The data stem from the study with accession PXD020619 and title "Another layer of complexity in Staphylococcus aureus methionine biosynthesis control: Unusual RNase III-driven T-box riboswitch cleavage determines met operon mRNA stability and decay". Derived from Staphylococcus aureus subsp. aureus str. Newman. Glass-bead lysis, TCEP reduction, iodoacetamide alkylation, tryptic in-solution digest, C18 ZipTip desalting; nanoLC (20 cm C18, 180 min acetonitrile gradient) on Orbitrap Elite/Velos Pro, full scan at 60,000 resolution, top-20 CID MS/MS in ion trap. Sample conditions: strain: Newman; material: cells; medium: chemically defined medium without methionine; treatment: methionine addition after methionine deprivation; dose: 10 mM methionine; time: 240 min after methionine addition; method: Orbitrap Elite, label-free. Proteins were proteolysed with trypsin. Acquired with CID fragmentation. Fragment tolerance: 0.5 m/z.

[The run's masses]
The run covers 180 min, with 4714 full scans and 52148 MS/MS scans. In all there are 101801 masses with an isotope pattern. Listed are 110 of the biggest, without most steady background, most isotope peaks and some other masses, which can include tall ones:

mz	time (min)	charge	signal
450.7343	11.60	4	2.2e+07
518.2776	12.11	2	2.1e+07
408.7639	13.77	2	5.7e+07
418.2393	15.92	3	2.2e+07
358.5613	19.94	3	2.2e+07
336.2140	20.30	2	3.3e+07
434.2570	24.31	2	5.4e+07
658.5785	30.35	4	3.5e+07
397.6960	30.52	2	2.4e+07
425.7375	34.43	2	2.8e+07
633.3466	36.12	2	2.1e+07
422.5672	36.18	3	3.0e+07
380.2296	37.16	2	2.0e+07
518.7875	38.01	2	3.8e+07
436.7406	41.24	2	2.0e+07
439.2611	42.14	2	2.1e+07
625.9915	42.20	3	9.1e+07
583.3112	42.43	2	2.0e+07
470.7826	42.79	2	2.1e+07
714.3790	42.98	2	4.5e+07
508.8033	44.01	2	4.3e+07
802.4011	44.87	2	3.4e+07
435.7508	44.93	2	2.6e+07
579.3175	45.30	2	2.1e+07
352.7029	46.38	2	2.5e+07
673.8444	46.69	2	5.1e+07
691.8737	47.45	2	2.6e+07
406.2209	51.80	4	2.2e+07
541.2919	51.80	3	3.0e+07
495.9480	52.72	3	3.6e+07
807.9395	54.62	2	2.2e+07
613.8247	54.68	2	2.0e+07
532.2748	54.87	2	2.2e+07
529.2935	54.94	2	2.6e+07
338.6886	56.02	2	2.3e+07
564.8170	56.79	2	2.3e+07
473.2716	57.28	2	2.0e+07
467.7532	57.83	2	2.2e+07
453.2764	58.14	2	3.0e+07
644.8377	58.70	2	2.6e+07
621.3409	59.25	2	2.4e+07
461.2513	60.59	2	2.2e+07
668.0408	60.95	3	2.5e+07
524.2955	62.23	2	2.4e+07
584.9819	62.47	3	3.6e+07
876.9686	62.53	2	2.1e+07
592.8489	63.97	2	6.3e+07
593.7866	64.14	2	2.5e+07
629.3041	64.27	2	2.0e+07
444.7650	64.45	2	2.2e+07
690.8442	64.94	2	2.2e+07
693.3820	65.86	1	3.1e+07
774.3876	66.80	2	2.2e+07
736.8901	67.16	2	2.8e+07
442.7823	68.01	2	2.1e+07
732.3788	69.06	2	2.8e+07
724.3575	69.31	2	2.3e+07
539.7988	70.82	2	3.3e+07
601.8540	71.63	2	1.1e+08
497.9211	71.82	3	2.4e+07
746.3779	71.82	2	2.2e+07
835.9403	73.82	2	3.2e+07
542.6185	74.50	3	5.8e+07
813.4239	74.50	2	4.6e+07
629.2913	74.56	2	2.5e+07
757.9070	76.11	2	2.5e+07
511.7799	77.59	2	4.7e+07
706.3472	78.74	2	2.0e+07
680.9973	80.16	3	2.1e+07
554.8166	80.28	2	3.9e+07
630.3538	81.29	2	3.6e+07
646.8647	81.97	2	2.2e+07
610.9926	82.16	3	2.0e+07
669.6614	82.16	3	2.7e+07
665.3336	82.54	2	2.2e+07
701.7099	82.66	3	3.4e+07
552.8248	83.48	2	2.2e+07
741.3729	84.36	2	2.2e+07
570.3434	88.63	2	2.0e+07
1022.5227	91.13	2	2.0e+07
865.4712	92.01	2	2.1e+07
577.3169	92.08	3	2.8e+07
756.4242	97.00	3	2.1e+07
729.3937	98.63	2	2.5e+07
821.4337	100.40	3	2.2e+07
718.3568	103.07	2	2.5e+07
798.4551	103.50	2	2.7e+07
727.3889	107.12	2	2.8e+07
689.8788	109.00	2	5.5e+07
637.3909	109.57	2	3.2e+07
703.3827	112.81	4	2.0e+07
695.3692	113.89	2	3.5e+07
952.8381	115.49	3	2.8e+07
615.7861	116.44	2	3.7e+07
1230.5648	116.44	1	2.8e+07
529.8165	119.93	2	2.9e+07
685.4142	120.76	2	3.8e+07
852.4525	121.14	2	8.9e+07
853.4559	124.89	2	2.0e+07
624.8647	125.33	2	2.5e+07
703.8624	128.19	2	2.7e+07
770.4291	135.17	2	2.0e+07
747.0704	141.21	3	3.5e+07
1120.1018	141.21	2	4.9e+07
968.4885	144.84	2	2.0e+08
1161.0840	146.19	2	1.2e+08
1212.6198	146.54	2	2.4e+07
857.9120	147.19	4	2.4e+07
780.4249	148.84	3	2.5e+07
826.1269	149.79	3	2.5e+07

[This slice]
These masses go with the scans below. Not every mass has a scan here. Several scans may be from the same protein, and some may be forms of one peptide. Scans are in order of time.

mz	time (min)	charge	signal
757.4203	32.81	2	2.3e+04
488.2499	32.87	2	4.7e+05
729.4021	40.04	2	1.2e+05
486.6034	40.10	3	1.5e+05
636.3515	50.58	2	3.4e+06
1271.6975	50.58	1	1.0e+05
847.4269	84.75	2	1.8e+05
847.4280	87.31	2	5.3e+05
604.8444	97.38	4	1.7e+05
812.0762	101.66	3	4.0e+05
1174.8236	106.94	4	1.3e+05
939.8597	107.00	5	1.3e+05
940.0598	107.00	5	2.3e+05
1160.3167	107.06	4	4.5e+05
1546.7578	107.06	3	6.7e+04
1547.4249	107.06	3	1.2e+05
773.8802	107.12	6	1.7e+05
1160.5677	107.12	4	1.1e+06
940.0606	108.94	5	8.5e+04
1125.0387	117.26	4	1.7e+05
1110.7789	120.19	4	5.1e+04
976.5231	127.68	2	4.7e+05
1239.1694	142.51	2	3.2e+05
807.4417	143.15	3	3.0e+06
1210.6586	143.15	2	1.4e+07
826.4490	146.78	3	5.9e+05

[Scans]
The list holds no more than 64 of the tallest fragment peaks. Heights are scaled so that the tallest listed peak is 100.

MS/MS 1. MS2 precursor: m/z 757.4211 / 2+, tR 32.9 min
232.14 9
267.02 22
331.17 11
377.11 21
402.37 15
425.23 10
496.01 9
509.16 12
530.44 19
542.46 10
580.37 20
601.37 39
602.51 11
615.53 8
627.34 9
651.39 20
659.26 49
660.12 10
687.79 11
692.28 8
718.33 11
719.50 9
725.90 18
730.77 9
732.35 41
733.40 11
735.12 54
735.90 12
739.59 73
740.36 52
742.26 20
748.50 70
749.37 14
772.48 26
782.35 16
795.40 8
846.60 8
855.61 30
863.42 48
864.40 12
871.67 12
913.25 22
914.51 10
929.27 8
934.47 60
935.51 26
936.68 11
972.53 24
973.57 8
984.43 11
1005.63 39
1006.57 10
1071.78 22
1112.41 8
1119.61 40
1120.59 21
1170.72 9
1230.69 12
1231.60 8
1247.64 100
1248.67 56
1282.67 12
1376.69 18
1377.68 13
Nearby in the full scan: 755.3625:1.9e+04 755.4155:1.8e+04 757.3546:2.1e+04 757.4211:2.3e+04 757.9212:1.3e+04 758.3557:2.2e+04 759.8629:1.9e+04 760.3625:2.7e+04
Candidate: GK(+57.02)TVVTVLPSNGER
Match probability: 0.20
Close rivals: (+57.02)-GKTVVTVLPSNGER 0.15
The site of the modification is ambiguous.
Source protein: Cysteine synthase (cysK, P63870), if the peptide is right
Fragments explained for the leading candidate: b(4)-H2O = 425.23 | b(5) = 542.46 | a(6) = 615.53 | y(6) = 659.26 | y(6) 13C = 660.12 | prec-H2O++ = 748.50 | y(7) = 772.48 | b(8) = 855.61 | y(8) = 871.67 | y(9) = 972.53 | y(9) 13C = 973.57 | y(10) = 1071.78 | y(11) = 1170.72

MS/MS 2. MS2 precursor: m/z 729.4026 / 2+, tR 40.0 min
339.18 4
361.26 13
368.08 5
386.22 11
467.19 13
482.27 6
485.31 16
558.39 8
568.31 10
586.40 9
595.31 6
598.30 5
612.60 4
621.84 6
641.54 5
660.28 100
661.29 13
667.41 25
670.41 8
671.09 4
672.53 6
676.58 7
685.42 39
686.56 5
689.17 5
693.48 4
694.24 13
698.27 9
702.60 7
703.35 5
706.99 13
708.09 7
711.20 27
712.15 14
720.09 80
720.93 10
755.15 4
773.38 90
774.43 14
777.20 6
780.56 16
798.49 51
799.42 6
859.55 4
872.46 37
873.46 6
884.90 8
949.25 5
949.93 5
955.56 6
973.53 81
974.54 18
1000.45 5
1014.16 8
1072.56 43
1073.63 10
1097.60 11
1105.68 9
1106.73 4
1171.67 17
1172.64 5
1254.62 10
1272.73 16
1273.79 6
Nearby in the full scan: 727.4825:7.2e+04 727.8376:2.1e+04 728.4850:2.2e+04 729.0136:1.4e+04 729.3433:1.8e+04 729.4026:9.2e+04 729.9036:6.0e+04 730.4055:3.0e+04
Candidate: GKTVVTVLPSN(+0.98)GER
Match probability: 0.98
Source protein: Cysteine synthase (cysK, P63870)
Peaks accounted for: y(3) = 361.26 | b(4) = 386.22 | b(5)-H2O = 467.19 | b(5) = 485.31 | a(6) = 558.39 | b(6)-H2O = 568.31 | b(6) = 586.40 | y(6) = 660.28 | y(6) 13C = 661.29 | b(7)-H2O = 667.41 | b(7) = 685.42 | b(7) 13C = 686.56 | prec-H2O++ = 720.09 | y(7) = 773.38 | y(7) 13C = 774.43 | b(8)-H2O = 780.56 | b(8) = 798.49 | b(8) 13C = 799.42 | y(8) = 872.46 | y(8) 13C = 873.46 | y(9)-H2O = 955.56 | y(9) = 973.53 | y(9) 13C = 974.54 | y(10) = 1072.56 | y(10) 13C = 1073.63 | b(11) = 1097.60 | y(11) = 1171.67 | y(11) 13C = 1172.64 | y(12)-H2O = 1254.62 | y(12) = 1272.73 | y(12) 13C = 1273.79

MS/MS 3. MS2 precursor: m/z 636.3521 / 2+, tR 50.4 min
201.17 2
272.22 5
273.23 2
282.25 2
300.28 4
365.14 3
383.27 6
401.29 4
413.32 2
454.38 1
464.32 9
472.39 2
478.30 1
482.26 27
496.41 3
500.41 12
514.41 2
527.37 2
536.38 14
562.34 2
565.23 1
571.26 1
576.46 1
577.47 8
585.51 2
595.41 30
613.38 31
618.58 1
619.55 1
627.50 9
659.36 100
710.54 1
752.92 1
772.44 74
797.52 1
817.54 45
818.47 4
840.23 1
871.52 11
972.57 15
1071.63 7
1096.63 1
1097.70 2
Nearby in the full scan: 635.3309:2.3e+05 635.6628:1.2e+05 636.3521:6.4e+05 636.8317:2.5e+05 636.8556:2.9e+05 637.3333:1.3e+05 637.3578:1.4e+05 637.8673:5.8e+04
Candidate: TVVTVLPSNGER
Match probability: 0.99
Source protein: Cysteine synthase (cysK, P63870)
Peaks accounted for: b(2) = 201.17 | a(3) = 272.22 | b(3)-H2O = 282.25 | b(3) = 300.28 | b(4)-H2O = 383.27 | b(4) = 401.29 | b(5)-H2O = 482.26 | b(5) = 500.41 | y(10)++ = 536.38 | y(5) = 562.34 | a(6) = 585.51 | b(6)-H2O = 595.41 | b(6) = 613.38 | prec-H2O++ = 627.50 | y(6) = 659.36 | y(7) = 772.44 | b(8) = 797.52 | y(8) = 871.52 | y(9) = 972.57 | y(10) = 1071.63

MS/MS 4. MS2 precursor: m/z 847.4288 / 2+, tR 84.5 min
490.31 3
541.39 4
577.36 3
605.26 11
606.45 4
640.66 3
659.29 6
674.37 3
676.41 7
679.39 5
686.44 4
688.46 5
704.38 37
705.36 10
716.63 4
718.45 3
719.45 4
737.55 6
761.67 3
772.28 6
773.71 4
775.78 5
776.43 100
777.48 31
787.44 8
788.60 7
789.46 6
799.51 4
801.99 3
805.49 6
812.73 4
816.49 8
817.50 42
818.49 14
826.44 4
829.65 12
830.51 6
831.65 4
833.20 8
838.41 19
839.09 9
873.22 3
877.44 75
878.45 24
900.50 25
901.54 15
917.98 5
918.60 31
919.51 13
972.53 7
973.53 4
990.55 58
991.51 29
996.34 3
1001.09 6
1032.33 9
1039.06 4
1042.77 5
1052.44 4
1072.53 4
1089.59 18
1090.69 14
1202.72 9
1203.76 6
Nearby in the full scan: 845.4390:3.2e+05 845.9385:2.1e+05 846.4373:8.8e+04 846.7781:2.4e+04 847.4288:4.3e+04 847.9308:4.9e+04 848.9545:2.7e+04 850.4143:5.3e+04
Candidate: AYGAELVLTPGSEAM(+57.02)K
Match probability: 0.20
Close rivals: AYGAELVLTPGSE(+57.02)AMK 0.15
The site of the modification is ambiguous.
Source protein: Cysteine synthase (cysK, P63870), if the peptide is right
Fragments explained for the leading candidate: a(6) = 577.36 | b(6) or y(5)-NH3 = 605.26 | a(7) = 676.41 | y(6) = 679.39 | b(7)-H2O = 686.44 | b(7) = 704.38 | b(7) 13C = 705.36 | y(7) = 776.43 | y(7) 13C = 777.48 | b(8)-H2O = 799.51 | b(8) = 817.50 | b(8) 13C = 818.49 | prec-H2O++ = 838.41 | y(8) = 877.44 | y(8) 13C = 878.45 | b(9)-H2O = 900.50 | b(9)-H2O 13C = 901.54 | b(9) = 918.60 | b(9) 13C = 919.51 | y(9)-H2O = 972.53 | y(9) = 990.55 | y(9) 13C = 991.51 | y(10) = 1089.59 | y(10) 13C = 1090.69 | y(11) = 1202.72 | y(11) 13C = 1203.76

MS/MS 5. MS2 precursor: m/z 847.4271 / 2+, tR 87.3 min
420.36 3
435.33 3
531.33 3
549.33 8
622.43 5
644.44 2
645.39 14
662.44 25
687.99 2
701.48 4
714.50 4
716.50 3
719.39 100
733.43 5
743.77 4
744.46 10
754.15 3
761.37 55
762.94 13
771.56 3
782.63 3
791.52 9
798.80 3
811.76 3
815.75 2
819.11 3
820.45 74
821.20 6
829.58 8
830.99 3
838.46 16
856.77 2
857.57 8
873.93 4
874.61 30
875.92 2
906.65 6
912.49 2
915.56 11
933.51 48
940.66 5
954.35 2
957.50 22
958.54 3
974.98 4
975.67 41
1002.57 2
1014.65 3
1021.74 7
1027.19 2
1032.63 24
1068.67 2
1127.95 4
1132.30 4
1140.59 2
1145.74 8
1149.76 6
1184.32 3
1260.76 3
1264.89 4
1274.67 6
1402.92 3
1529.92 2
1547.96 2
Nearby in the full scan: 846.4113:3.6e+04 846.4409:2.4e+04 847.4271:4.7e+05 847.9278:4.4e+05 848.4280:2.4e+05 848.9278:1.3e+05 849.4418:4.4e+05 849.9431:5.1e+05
Candidate: (+57.02)-AYGAELVLTPGSEAMK
Match probability: 0.45
Source protein: Cysteine synthase (cysK, P63870), if the peptide is right
Peaks accounted for: b(4) = 420.36 | b(5)-H2O = 531.33 | b(5) = 549.33 | y(6) = 622.43 | b(6)-H2O = 644.44 | b(6)-NH3 = 645.39 | b(6) = 662.44 | y(7)-H2O = 701.48 | y(7) = 719.39 | a(7) = 733.43 | b(7)-NH3 = 744.46 | b(7) = 761.37 | y(8) = 820.45 | prec-H2O++ = 838.46 | b(8) = 874.61 | y(9)-H2O = 915.56 | y(9) = 933.51 | b(9)-H2O = 957.50 | b(9)-H2O 13C = 958.54 | b(9) = 975.67 | y(10)-H2O = 1014.65 | y(10) = 1032.63 | y(11) = 1145.74 | y(12) = 1274.67 | y(14) = 1402.92 | b(15)-H2O = 1529.92

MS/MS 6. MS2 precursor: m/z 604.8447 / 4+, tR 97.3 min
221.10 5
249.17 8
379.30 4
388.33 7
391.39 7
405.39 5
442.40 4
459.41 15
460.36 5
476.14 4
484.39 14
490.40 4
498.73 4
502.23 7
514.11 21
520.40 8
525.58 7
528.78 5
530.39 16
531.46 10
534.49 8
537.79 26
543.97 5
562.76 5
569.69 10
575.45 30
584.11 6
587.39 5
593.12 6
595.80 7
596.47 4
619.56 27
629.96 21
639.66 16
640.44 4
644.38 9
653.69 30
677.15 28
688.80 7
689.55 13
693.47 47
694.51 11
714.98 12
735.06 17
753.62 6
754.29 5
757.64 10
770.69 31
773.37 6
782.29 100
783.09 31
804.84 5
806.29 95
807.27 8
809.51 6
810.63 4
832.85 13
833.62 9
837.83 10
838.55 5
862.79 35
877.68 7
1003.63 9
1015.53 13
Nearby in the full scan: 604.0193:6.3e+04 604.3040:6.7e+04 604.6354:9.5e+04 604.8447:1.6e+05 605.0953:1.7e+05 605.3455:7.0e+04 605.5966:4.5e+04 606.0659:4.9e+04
Candidate: RVAKEEGILAGISSGAAIYAAIQK
Match probability: 0.99
Source protein: Cysteine synthase (cysK, P63870)
Peaks accounted for: y(3) = 388.33 | y(4) = 459.41 | y(4) 13C = 460.36 | b(16)+++ = 514.11 | y(5) = 530.39 | b(10)++ = 534.49 | b(18)+++ = 575.45 | b(12)++ = 619.56 | b(19)+++ = 629.96 | b(20)+++ = 653.69 | b(21)+++ = 677.15 | y(6) = 693.47 | y(6) 13C = 694.51 | b(22)+++ = 714.98 | b(15)++ = 735.06 | b(23)+++ = 757.64 | b(16)++ = 770.69 | b(17)++ = 806.29 | b(18)++ = 862.79 | y(8) = 877.68 | b(21)++ = 1015.53

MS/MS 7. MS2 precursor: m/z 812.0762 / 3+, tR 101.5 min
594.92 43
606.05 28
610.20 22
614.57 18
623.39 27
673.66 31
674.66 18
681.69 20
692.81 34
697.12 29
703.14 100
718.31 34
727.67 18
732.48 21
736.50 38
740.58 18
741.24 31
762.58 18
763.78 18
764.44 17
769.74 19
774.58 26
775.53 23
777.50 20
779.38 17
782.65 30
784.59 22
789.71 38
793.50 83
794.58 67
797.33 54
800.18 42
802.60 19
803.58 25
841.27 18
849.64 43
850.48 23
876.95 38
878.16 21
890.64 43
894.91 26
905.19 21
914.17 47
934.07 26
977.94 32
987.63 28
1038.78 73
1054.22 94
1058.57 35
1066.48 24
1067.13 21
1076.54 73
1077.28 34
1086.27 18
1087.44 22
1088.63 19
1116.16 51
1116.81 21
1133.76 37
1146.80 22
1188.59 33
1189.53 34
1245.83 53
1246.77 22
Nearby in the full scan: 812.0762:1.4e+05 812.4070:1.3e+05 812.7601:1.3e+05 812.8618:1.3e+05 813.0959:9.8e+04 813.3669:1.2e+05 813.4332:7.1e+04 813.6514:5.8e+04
Candidate: PANPEVHELTTGPELLQQFEGK
Match probability: 0.99
Source protein: Cysteine synthase (cysK, P63870)
Peaks accounted for: y(11)++ = 623.39 | y(19)+++ = 718.31 | y(6) = 736.50 | b(15)++ = 793.50 | b(16)-H2O++ = 841.27 | y(7) = 849.64 | y(7) 13C = 850.48 | b(17)-H2O++ or y(16)-H2O++ = 905.19 | y(16)++ or b(17)++ = 914.17 | b(18)++ = 977.94 | b(9) = 987.63 | y(19)++ = 1076.54 | b(20)++ = 1116.16 | y(20)++ = 1133.76 | y(10) = 1188.59 | y(11) = 1245.83

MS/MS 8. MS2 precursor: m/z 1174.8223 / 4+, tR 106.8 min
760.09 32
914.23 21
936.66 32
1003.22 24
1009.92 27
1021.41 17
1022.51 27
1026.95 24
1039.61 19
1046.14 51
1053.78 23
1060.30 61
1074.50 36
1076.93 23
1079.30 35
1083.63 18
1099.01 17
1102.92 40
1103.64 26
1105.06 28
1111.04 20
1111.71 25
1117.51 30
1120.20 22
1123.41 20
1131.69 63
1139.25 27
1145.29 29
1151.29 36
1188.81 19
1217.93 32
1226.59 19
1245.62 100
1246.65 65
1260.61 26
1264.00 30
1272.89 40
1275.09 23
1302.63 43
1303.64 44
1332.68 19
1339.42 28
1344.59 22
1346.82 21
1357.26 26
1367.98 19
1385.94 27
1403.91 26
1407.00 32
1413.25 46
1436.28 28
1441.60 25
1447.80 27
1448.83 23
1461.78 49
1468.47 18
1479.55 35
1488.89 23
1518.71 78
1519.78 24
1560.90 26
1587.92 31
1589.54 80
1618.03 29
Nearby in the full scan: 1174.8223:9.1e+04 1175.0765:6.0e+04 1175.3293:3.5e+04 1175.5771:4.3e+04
Candidate: unidentified

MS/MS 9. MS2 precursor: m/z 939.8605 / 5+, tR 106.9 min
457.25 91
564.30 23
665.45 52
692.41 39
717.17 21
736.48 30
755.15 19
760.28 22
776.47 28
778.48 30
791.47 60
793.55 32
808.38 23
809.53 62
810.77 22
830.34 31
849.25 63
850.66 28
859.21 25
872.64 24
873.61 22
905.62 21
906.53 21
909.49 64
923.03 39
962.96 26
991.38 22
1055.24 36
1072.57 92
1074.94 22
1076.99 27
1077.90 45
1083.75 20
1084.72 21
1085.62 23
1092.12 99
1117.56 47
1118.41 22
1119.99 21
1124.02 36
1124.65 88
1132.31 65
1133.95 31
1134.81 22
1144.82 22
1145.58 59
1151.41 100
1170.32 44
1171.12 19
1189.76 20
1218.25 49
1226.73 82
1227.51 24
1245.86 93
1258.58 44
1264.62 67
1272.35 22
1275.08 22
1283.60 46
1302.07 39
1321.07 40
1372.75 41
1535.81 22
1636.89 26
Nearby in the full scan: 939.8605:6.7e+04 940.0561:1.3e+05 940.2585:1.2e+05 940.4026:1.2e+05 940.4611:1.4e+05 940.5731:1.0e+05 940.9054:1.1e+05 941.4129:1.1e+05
Candidate: no reliable match

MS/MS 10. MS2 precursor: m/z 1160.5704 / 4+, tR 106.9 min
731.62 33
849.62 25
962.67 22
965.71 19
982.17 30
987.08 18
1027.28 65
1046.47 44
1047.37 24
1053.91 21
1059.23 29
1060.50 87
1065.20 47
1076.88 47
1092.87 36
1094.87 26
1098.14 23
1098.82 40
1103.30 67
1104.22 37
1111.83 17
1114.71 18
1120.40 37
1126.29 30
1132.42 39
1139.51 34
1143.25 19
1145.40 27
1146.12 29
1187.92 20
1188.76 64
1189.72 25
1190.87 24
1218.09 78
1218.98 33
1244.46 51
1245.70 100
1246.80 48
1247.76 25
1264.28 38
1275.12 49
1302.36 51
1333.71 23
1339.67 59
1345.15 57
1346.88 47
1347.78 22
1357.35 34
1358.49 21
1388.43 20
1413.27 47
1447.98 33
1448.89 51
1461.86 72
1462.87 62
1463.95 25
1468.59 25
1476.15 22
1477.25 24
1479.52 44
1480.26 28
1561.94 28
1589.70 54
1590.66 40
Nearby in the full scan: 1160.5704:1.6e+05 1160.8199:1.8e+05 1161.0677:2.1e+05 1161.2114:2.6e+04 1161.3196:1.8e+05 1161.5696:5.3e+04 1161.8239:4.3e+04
Candidate: AKELKEEHGYFEPQQFENPAN(+0.98)PEVHELTTGPELLQQFEGK
Match probability: 0.35
Close rivals: AKELKEEHGYFEPQQFEN(+0.98)PANPEVHELTTGPELLQQFEGK 0.20
The site of the modification is ambiguous.
Source protein: Cysteine synthase (cysK, P63870), if the peptide is right
Fragments explained for the leading candidate: b(12)++ = 731.62 | y(7) = 849.62 | y(8) = 962.67 | b(8) = 965.71 | y(28)+++ = 1060.50 | b(27)+++ = 1065.20 | b(28)+++ = 1098.82 | b(18)++ or y(29)+++ = 1103.30 | y(10) = 1188.76 | y(10) 13C = 1189.72 | y(22)++ = 1218.09 | y(11) = 1245.70 | y(11) 13C = 1246.80 | y(23)++ = 1275.12 | b(34)+++ = 1302.36 | y(24)++ = 1339.67 | y(12) = 1346.88 | y(12) 13C = 1347.78 | y(25)++ = 1413.27 | y(13) = 1447.98 | b(12) = 1461.86 | b(12) 13C = 1462.87 | b(25)++ = 1476.15 | y(26)++ = 1477.25 | y(28)++ = 1589.70

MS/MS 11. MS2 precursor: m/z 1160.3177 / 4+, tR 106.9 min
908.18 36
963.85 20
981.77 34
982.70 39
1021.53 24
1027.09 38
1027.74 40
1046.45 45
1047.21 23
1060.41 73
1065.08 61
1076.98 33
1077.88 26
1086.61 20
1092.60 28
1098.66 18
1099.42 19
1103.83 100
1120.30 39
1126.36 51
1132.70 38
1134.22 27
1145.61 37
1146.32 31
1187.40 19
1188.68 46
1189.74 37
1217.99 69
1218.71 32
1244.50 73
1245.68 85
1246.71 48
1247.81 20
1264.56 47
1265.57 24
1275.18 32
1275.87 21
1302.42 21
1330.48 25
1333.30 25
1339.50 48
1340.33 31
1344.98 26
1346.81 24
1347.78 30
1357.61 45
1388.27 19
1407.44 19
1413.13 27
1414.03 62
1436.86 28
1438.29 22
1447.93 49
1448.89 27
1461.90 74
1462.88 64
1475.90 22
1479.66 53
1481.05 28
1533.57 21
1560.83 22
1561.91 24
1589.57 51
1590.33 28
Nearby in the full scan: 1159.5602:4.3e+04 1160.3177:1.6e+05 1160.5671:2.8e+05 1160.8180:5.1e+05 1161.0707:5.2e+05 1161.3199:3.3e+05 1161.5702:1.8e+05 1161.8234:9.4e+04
Candidate: AKELKEEHGYFEPQQFENPANPEVHELTTGPELLQQFEGK
Match probability: 0.90
Source protein: Cysteine synthase (cysK, P63870)
Peaks accounted for: b(15)++ = 908.18 | y(17)++ = 963.85 | b(16)++ = 981.77 | b(20)++ = 1187.40 | y(10) = 1188.68 | y(10) 13C = 1189.74 | y(22)++ = 1217.99 | b(21)++ = 1244.50 | y(11) = 1245.68 | y(11) 13C = 1246.71 | y(24)++ = 1339.50 | y(12) = 1346.81 | y(25)++ = 1413.13 | y(13) = 1447.93 | y(13) 13C = 1448.89 | b(12) = 1461.90 | b(12) 13C = 1462.88 | y(14) = 1560.83 | y(14) 13C = 1561.91 | y(28)++ = 1589.57

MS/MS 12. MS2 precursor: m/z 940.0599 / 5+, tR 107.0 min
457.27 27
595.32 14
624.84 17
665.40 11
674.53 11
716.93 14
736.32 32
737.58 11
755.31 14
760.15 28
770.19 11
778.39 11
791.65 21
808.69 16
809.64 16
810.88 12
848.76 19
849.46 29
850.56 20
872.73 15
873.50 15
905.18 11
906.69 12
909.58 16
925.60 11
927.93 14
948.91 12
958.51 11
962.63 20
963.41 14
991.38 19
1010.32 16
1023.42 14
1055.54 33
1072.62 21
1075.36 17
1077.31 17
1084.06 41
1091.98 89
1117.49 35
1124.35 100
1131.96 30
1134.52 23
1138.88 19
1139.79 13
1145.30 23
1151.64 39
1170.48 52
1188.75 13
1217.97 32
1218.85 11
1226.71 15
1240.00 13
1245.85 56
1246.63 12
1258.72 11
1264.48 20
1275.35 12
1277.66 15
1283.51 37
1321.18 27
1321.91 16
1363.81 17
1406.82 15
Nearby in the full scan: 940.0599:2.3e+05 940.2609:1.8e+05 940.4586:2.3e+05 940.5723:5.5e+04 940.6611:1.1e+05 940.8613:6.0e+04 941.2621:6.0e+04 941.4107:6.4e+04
Candidate: AKELK(+58.01)EEHGYFEPQQFENPANPEVHELTTGPELLQQFEGK
Match probability: 0.35
Close rivals: AK(+58.01)ELKEEHGYFEPQQFENPANPEVHELTTGPELLQQFEGK 0.35
The site of the modification is ambiguous.
Source protein: Cysteine synthase (cysK, P63870), if the peptide is right
Fragments explained for the leading candidate: y(6) = 736.32 | y(7) = 849.46 | y(7) 13C = 850.56 | y(8) = 962.63 | b(8) = 1023.42 | b(17)++ = 1075.36 | b(27)+++ = 1084.06 | y(9) = 1091.98 | b(18)++ = 1131.96 | b(29)+++ = 1151.64 | b(30)+++ = 1170.48 | y(10) = 1188.75 | y(22)++ = 1217.97 | b(10)-NH3 = 1226.71 | y(11) = 1245.85 | b(33)+++ = 1283.51 | b(22)++ = 1321.91

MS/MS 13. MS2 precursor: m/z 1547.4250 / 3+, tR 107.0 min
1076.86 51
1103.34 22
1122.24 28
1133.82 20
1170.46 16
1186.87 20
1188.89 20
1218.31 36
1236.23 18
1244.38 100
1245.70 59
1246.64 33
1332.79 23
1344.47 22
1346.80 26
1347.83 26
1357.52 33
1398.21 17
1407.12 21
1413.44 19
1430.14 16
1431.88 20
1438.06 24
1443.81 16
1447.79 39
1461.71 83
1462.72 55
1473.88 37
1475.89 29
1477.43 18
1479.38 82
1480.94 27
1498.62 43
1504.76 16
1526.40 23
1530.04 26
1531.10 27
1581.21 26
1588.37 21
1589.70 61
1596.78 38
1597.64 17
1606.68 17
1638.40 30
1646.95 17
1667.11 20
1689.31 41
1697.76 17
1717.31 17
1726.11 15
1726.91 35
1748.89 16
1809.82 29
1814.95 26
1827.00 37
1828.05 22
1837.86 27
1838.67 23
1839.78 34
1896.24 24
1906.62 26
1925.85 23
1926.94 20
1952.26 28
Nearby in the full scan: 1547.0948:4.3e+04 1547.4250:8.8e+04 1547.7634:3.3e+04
Candidate: AKELKEEHGYFEPQQFENPAN(+0.98)PEVHELTTGPELLQQFEGK picked at isotope +1
Match probability: 0.80
Close rivals: AKELKEEHGYFEPQQFEN(+0.98)PANPEVHELTTGPELLQQFEGK picked at isotope +1 0.05
Source protein: Cysteine synthase (cysK, P63870)
Fragments explained for the leading candidate: y(19)++ = 1076.86 | b(18)++ or y(29)+++ = 1103.34 | y(22)++ = 1218.31 | b(21)++ = 1244.38 | y(11) = 1245.70 | y(11) 13C = 1246.64 | b(11) = 1332.79 | y(12) = 1346.80 | y(12) 13C = 1347.83 | b(23)++ or y(35)+++ = 1357.52 | b(24)-H2O++ = 1398.21 | b(24)++ = 1407.12 | y(25)++ = 1413.44 | y(37)+++ = 1438.06 | b(12)-H2O = 1443.81 | y(13) = 1447.79 | b(12) = 1461.71 | b(12) 13C = 1462.72 | b(25)++ = 1475.89 | y(26)++ = 1477.43 | y(38)+++ = 1480.94 | b(39)+++ = 1498.62 | y(28)++ = 1589.70 | b(27)++ = 1596.78 | b(28)-H2O++ = 1638.40 | b(29)++ = 1697.76 | y(31)++ or y(16)-NH3 = 1809.82 | b(15) = 1814.95 | y(16) = 1827.00 | y(16) 13C = 1828.05 | y(32)++ = 1837.86 | b(32)++ = 1839.78 | b(33)++ = 1896.24 | y(33)++ = 1906.62 | y(17) = 1925.85 | y(17) 13C = 1926.94

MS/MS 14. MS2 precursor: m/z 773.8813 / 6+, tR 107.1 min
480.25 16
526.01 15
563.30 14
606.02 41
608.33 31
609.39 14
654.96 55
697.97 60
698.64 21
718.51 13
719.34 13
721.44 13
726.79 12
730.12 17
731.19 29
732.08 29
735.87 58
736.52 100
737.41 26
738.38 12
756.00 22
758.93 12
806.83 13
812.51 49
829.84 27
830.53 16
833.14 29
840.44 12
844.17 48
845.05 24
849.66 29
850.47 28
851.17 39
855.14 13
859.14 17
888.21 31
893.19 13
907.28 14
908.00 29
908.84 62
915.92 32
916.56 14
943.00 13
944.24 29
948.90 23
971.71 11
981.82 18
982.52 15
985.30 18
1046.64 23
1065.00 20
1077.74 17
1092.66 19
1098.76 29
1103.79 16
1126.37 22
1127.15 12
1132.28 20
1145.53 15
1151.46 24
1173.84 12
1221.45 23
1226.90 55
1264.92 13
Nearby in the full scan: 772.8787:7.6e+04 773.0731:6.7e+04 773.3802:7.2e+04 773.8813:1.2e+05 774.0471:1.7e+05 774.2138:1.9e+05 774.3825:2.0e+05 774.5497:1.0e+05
Candidate: AKELKEEHGYFEPQQFENPANPEVHELTTGPELLQQFEGK
Match probability: 0.90
Source protein: Cysteine synthase (cysK, P63870)
Peaks accounted for: y(4) = 480.25 | y(5) = 608.33 | y(5) 13C = 609.39 | y(6) = 736.52 | y(6) 13C = 737.41 | y(22)+++ = 812.51 | b(14)++ = 844.17 | y(7) = 849.66 | b(15)++ = 908.00 | b(16)++ = 981.82

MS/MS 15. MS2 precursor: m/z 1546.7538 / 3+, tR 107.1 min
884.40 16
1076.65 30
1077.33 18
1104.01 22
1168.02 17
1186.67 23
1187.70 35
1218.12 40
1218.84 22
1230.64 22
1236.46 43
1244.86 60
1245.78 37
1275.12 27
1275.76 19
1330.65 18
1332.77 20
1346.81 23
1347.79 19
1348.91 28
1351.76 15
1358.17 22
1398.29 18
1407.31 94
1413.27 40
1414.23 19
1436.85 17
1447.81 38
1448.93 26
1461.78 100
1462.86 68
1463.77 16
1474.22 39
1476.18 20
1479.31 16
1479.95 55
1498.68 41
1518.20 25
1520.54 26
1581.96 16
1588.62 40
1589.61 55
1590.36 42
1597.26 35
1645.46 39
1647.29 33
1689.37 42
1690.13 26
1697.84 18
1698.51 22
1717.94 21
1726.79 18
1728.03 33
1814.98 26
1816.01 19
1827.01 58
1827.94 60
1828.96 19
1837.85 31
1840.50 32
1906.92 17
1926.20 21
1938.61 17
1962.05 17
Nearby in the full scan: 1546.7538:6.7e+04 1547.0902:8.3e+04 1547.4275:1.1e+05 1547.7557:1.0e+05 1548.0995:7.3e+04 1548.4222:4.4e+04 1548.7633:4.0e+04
Same neutral mass as scan 11, in a different charge state and at about the same time. Shared peaks include scan 11's b(12), y(12), y(13) and y(28)++.
Candidate: AKELKEEHGYFEPQQFENPANPEVHELTTGPELLQQFEGK
Match probability: 0.90
Source protein: Cysteine synthase (cysK, P63870)
Peaks accounted for: y(19)++ = 1076.65 | y(23)++ = 1275.12 | b(11) = 1332.77 | y(12) = 1346.81 | y(12) 13C = 1347.79 | y(13) = 1447.81 | y(13) 13C = 1448.93 | b(12) = 1461.78 | b(12) 13C = 1462.86 | b(38)+++ = 1479.31 | y(28)++ = 1589.61 | b(15) = 1814.98 | b(15) 13C = 1816.01 | y(16) = 1827.01 | y(16) 13C = 1827.94 | y(32)++ = 1837.85 | y(17) = 1926.20 | b(16) = 1962.05

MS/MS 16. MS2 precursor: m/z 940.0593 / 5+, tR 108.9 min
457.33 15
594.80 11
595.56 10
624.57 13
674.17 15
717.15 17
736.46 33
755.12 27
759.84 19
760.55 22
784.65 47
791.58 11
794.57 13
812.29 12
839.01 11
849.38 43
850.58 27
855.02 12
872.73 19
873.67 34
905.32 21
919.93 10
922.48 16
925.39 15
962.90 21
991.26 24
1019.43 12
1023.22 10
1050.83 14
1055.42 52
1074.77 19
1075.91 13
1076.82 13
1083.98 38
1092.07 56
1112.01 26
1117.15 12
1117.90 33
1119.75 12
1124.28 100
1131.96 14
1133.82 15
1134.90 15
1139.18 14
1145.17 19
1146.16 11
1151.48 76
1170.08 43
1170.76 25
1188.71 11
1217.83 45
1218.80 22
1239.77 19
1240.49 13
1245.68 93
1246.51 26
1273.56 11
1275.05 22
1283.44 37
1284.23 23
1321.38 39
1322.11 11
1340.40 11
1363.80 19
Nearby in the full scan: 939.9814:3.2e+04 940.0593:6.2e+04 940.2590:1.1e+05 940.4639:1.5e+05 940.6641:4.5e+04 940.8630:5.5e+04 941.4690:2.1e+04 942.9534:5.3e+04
Candidate: AKELK(+58.01)EEHGYFEPQQFENPANPEVHELTTGPELLQQFEGK
Match probability: 0.20
Close rivals: AK(+58.01)ELKEEHGYFEPQQFENPANPEVHELTTGPELLQQFEGK 0.15
The site of the modification is ambiguous.
Source protein: Cysteine synthase (cysK, P63870), if the peptide is right
Fragments explained for the leading candidate: y(6) = 736.46 | b(12)++ = 760.55 | y(22)+++ = 812.29 | y(7) = 849.38 | y(7) 13C = 850.58 | b(27)+++ = 1083.98 | b(28)+++ = 1117.90 | y(20)++ = 1133.82 | b(29)+++ = 1151.48 | y(10) = 1188.71 | y(22)++ = 1217.83 | y(11) = 1245.68 | y(11) 13C = 1246.51 | b(21)++ = 1273.56 | y(23)++ = 1275.05 | b(33)+++ = 1283.44 | b(22)++ = 1322.11

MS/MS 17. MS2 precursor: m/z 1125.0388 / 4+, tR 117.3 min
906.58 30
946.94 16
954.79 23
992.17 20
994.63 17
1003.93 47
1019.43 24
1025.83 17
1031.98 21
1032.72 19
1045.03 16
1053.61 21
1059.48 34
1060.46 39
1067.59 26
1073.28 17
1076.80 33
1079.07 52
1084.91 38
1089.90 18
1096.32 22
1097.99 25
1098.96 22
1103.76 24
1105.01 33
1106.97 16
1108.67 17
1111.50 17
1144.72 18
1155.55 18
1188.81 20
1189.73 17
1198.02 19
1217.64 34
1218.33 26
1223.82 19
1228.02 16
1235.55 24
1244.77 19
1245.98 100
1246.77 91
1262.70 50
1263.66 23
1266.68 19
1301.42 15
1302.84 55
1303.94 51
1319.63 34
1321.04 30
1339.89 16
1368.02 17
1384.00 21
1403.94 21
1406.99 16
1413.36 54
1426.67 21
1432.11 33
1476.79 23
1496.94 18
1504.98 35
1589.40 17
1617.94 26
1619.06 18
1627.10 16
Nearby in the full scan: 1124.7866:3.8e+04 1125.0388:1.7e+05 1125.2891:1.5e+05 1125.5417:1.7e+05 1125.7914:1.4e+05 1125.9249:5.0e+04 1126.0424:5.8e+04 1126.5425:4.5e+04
Candidate: unidentified

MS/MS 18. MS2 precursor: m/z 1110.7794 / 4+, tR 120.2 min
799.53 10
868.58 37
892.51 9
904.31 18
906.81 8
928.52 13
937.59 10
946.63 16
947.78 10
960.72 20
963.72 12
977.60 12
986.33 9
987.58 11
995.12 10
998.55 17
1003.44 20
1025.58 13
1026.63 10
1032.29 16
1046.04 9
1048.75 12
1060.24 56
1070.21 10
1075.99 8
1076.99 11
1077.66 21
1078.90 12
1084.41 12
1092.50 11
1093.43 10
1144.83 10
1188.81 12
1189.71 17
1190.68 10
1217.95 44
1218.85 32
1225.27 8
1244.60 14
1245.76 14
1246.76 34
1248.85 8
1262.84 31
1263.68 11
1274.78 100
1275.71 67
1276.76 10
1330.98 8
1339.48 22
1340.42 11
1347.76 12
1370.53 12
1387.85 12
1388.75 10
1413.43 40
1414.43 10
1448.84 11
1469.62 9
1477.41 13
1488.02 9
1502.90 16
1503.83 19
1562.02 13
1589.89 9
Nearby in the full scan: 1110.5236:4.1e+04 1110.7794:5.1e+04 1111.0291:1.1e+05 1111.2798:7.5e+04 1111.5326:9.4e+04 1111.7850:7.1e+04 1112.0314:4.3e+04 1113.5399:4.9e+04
Candidate: ELKEEHGYFEPQQFENPANPEVHELTTGPELLQQ(+0.98)FEGK
Match probability: 0.40
Close rivals: ELKEEHGYFEPQQFENPANPEVHELTTGPELLQ(+0.98)QFEGK 0.40
The site of the modification is ambiguous.
Source protein: Cysteine synthase (cysK, P63870), if the peptide is right
Fragments explained for the leading candidate: b(15)++ or y(8)-NH3 = 946.63 | y(8) = 963.72 | y(9) = 1092.50 | b(19)++ = 1144.83 | y(10) = 1189.71 | y(10) 13C = 1190.68 | y(22)++ = 1217.95 | b(10)-H2O = 1244.60 | y(11) = 1246.76 | b(10) = 1262.84 | b(10) 13C = 1263.68 | y(12) = 1347.76 | y(25)++ = 1413.43 | y(13) = 1448.84 | y(26)++ = 1477.41 | y(14) = 1562.02 | y(28)++ = 1589.89

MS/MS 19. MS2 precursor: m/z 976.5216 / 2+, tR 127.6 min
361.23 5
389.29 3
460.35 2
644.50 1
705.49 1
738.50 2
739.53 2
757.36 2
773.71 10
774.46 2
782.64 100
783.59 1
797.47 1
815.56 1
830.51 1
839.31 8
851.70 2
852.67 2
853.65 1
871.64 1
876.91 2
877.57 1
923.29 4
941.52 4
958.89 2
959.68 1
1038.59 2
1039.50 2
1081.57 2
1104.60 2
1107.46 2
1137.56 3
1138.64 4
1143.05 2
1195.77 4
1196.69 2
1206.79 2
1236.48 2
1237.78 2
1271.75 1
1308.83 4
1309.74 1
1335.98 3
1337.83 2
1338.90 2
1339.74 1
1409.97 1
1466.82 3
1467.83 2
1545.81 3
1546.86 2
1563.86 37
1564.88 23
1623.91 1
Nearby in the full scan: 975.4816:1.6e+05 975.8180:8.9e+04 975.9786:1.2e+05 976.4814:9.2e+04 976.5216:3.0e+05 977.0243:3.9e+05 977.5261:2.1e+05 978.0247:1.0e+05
Candidate: AGFIPGTLNTEIYDSIIK
Match probability: 0.99
Source protein: Cysteine synthase (cysK, P63870)
Peaks accounted for: a(4) = 361.23 | b(4) = 389.29 | y(4) = 460.35 | y(6) = 738.50 | b(8) = 757.36 | y(14)-H2O++ = 773.71 | y(14)++ = 782.64 | y(15)++ = 839.31 | y(9) = 1081.57 | y(10) = 1195.77 | y(11) = 1308.83 | y(11) 13C = 1309.74 | y(13) = 1466.82 | y(13) 13C = 1467.83 | y(14)-H2O = 1545.81 | y(14) = 1563.86 | y(14) 13C = 1564.88

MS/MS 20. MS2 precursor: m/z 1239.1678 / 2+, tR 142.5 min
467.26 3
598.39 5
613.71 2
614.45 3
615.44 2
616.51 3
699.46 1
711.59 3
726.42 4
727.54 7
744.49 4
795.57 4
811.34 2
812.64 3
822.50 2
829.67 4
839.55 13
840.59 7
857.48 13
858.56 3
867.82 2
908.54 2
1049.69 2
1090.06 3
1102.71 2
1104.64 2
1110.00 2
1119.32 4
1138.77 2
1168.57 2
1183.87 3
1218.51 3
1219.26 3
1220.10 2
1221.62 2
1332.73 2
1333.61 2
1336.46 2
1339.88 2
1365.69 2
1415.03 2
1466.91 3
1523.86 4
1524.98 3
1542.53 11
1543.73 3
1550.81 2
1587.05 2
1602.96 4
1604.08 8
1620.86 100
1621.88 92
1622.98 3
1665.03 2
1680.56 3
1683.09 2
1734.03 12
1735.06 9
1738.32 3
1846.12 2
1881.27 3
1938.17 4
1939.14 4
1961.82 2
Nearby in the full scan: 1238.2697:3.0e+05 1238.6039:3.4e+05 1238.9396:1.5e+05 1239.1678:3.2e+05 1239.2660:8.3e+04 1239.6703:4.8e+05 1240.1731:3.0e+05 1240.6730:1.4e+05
Candidate: LQGLGAGFIPGTLNTEIYD(+57.02)SIIK
Match probability: 0.60
Close rivals: LQGLGAGFIPGTLNTEIYDSIIK(+57.02) 0.10
The site of the modification is ambiguous.
Source protein: Cysteine synthase (cysK, P63870), if the peptide is right
Fragments explained for the leading candidate: y(5)-H2O = 614.45 | b(8)-H2O = 726.42 | b(8)-NH3 = 727.54 | b(8) = 744.49 | y(6) = 795.57 | a(9) = 829.67 | b(9)-H2O = 839.55 | b(9) = 857.48 | b(9) 13C = 858.56 | y(7) = 908.54 | y(9) = 1138.77 | b(14) = 1339.88 | y(11) = 1365.69 | y(12) = 1466.91 | y(13) = 1523.86 | y(13) 13C = 1524.98 | y(14)-H2O = 1602.96 | y(14) = 1620.86 | y(14) 13C = 1621.88 | b(17)-H2O = 1665.03 | b(17) = 1683.09 | y(15) = 1734.03 | y(15) 13C = 1735.06 | b(18) = 1846.12 | y(16) = 1881.27 | y(17) = 1938.17 | y(17) 13C = 1939.14

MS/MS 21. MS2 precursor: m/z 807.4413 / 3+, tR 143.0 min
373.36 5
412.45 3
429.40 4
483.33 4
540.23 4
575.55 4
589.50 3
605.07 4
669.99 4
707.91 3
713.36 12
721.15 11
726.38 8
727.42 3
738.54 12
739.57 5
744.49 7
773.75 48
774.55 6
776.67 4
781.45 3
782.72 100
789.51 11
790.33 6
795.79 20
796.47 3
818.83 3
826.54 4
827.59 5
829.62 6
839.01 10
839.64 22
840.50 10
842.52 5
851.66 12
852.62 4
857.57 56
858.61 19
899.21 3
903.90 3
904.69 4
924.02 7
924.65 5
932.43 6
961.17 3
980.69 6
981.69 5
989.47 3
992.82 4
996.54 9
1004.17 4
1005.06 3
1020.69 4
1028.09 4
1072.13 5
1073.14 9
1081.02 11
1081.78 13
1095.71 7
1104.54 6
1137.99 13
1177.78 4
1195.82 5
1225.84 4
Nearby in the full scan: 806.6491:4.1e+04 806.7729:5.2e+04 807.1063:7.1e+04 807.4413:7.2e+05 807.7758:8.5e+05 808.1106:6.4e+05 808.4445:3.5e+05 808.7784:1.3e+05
Compared with scan 19, the neutral mass is about 468.27 Da heavier. Recurring here: scan 19's y(6), y(9), y(10), y(14)++ and y(15)++. Moved by the same mass: that scan's b(4) to 857.57 (b(9) here), b(8) to 1225.84 (b(13) here).
Candidate: LQGLGAGFIPGTLNTEIYDSIIK
Match probability: 0.99
Source protein: Cysteine synthase (cysK, P63870)
Peaks accounted for: y(3) = 373.36 | b(4) = 412.45 | y(5) = 575.55 | b(15)++ = 721.15 | y(6) = 738.54 | y(6) 13C = 739.57 | b(8) = 744.49 | y(14)-H2O++ = 773.75 | y(14)++ = 782.72 | y(15)++ = 839.01 | y(7) = 851.66 | y(7) 13C = 852.62 | b(9) = 857.57 | b(9) 13C = 858.61 | y(8) = 980.69 | b(21)++ or y(21)-H2O++ = 1081.02 | y(9) = 1081.78 | b(12)-NH3 = 1095.71 | b(22)++ = 1137.99 | y(10)-H2O = 1177.78 | y(10) = 1195.82 | b(13) = 1225.84

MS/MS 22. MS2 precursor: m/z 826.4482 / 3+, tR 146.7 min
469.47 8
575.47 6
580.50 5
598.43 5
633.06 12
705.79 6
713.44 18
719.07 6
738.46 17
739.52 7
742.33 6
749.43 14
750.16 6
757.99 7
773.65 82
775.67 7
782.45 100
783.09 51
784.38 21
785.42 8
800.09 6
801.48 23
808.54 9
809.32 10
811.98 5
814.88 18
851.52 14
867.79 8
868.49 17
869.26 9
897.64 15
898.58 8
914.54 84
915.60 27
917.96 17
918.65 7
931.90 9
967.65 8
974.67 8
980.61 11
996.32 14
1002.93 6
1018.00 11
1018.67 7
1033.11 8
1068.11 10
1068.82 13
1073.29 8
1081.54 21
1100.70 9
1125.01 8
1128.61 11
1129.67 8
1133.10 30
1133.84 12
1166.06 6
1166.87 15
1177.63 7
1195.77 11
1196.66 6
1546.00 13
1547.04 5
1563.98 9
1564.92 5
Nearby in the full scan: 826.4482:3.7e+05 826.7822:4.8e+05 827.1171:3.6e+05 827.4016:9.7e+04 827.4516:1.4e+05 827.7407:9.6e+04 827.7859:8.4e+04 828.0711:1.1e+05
Candidate: (+57.02)-LQGLGAGFIPGTLNTEIYDSIIK
Match probability: 0.35
Source protein: Cysteine synthase (cysK, P63870), if the peptide is right
Peaks accounted for: y(5) = 575.47 | y(10)++ = 598.43 | b(13)-H2O++ = 633.06 | y(6) = 738.46 | y(6) 13C = 739.52 | b(15)++ = 749.43 | y(14)-H2O++ = 773.65 | y(14)++ = 782.45 | b(8)-NH3 = 784.38 | b(8)-NH3 13C = 785.42 | b(8) = 801.48 | y(7) = 851.52 | b(9) = 914.54 | b(9) 13C = 915.60 | y(18)-H2O++ = 967.65 | y(8) = 980.61 | y(9) = 1081.54 | b(21)-H2O++ = 1100.70 | b(22)++ = 1166.06 | y(10)-H2O = 1177.63 | y(10) = 1195.77 | y(10) 13C = 1196.66 | y(14) = 1563.98 | y(14) 13C = 1564.92

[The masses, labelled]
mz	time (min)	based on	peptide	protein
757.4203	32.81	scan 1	GK(+57.02)TVVTVLPSNGER (only a guess)	cysK, if the peptide is right
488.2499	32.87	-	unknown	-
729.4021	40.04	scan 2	GKTVVTVLPSN(+0.98)GER	cysK
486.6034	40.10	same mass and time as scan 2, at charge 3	GKTVVTVLPSN(+0.98)GER	cysK
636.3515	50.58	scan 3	TVVTVLPSNGER	cysK
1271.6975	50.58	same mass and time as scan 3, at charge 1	TVVTVLPSNGER	cysK
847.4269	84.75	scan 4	AYGAELVLTPGSEAM(+57.02)K (only a guess)	cysK, if the peptide is right
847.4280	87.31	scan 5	(+57.02)-AYGAELVLTPGSEAMK (only a guess)	cysK, if the peptide is right
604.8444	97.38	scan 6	RVAKEEGILAGISSGAAIYAAIQK	cysK
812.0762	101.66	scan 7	PANPEVHELTTGPELLQQFEGK	cysK
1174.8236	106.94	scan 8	unknown	-
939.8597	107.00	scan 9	unknown	-
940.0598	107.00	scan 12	AKELK(+58.01)EEHGYFEPQQFENPANPEVHELTTGPELLQQFEGK (only a guess)	cysK, if the peptide is right
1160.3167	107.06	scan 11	AKELKEEHGYFEPQQFENPANPEVHELTTGPELLQQFEGK	cysK
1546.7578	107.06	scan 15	AKELKEEHGYFEPQQFENPANPEVHELTTGPELLQQFEGK	cysK
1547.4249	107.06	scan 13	AKELKEEHGYFEPQQFENPAN(+0.98)PEVHELTTGPELLQQFEGK picked at isotope +1 (uncertain)	cysK
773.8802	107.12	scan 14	AKELKEEHGYFEPQQFENPANPEVHELTTGPELLQQFEGK	cysK
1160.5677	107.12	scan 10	AKELKEEHGYFEPQQFENPAN(+0.98)PEVHELTTGPELLQQFEGK (only a guess)	cysK, if the peptide is right
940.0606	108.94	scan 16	AKELK(+58.01)EEHGYFEPQQFENPANPEVHELTTGPELLQQFEGK (only a guess)	cysK, if the peptide is right
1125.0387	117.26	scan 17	unknown	-
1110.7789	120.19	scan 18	ELKEEHGYFEPQQFENPANPEVHELTTGPELLQQ(+0.98)FEGK (only a guess)	cysK, if the peptide is right
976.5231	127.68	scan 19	AGFIPGTLNTEIYDSIIK	cysK
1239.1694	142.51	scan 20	LQGLGAGFIPGTLNTEIYD(+57.02)SIIK (uncertain)	cysK, if the peptide is right
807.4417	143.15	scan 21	LQGLGAGFIPGTLNTEIYDSIIK	cysK
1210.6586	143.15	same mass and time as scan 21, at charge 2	LQGLGAGFIPGTLNTEIYDSIIK	cysK
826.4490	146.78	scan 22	(+57.02)-LQGLGAGFIPGTLNTEIYDSIIK (only a guess)	cysK, if the peptide is right

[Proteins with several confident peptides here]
- Scans 2, 3, 6, 7, 11, 13, 14, 15, 19 and 21: 7 peptides of Cysteine synthase (cysK, P63870). These scans cover residues 131-170, 222-244, 256-279 and 286-299 of its 310 residues. Scans 1, 4, 5, 10, 12, 16, 18, 20 and 22 may belong here too.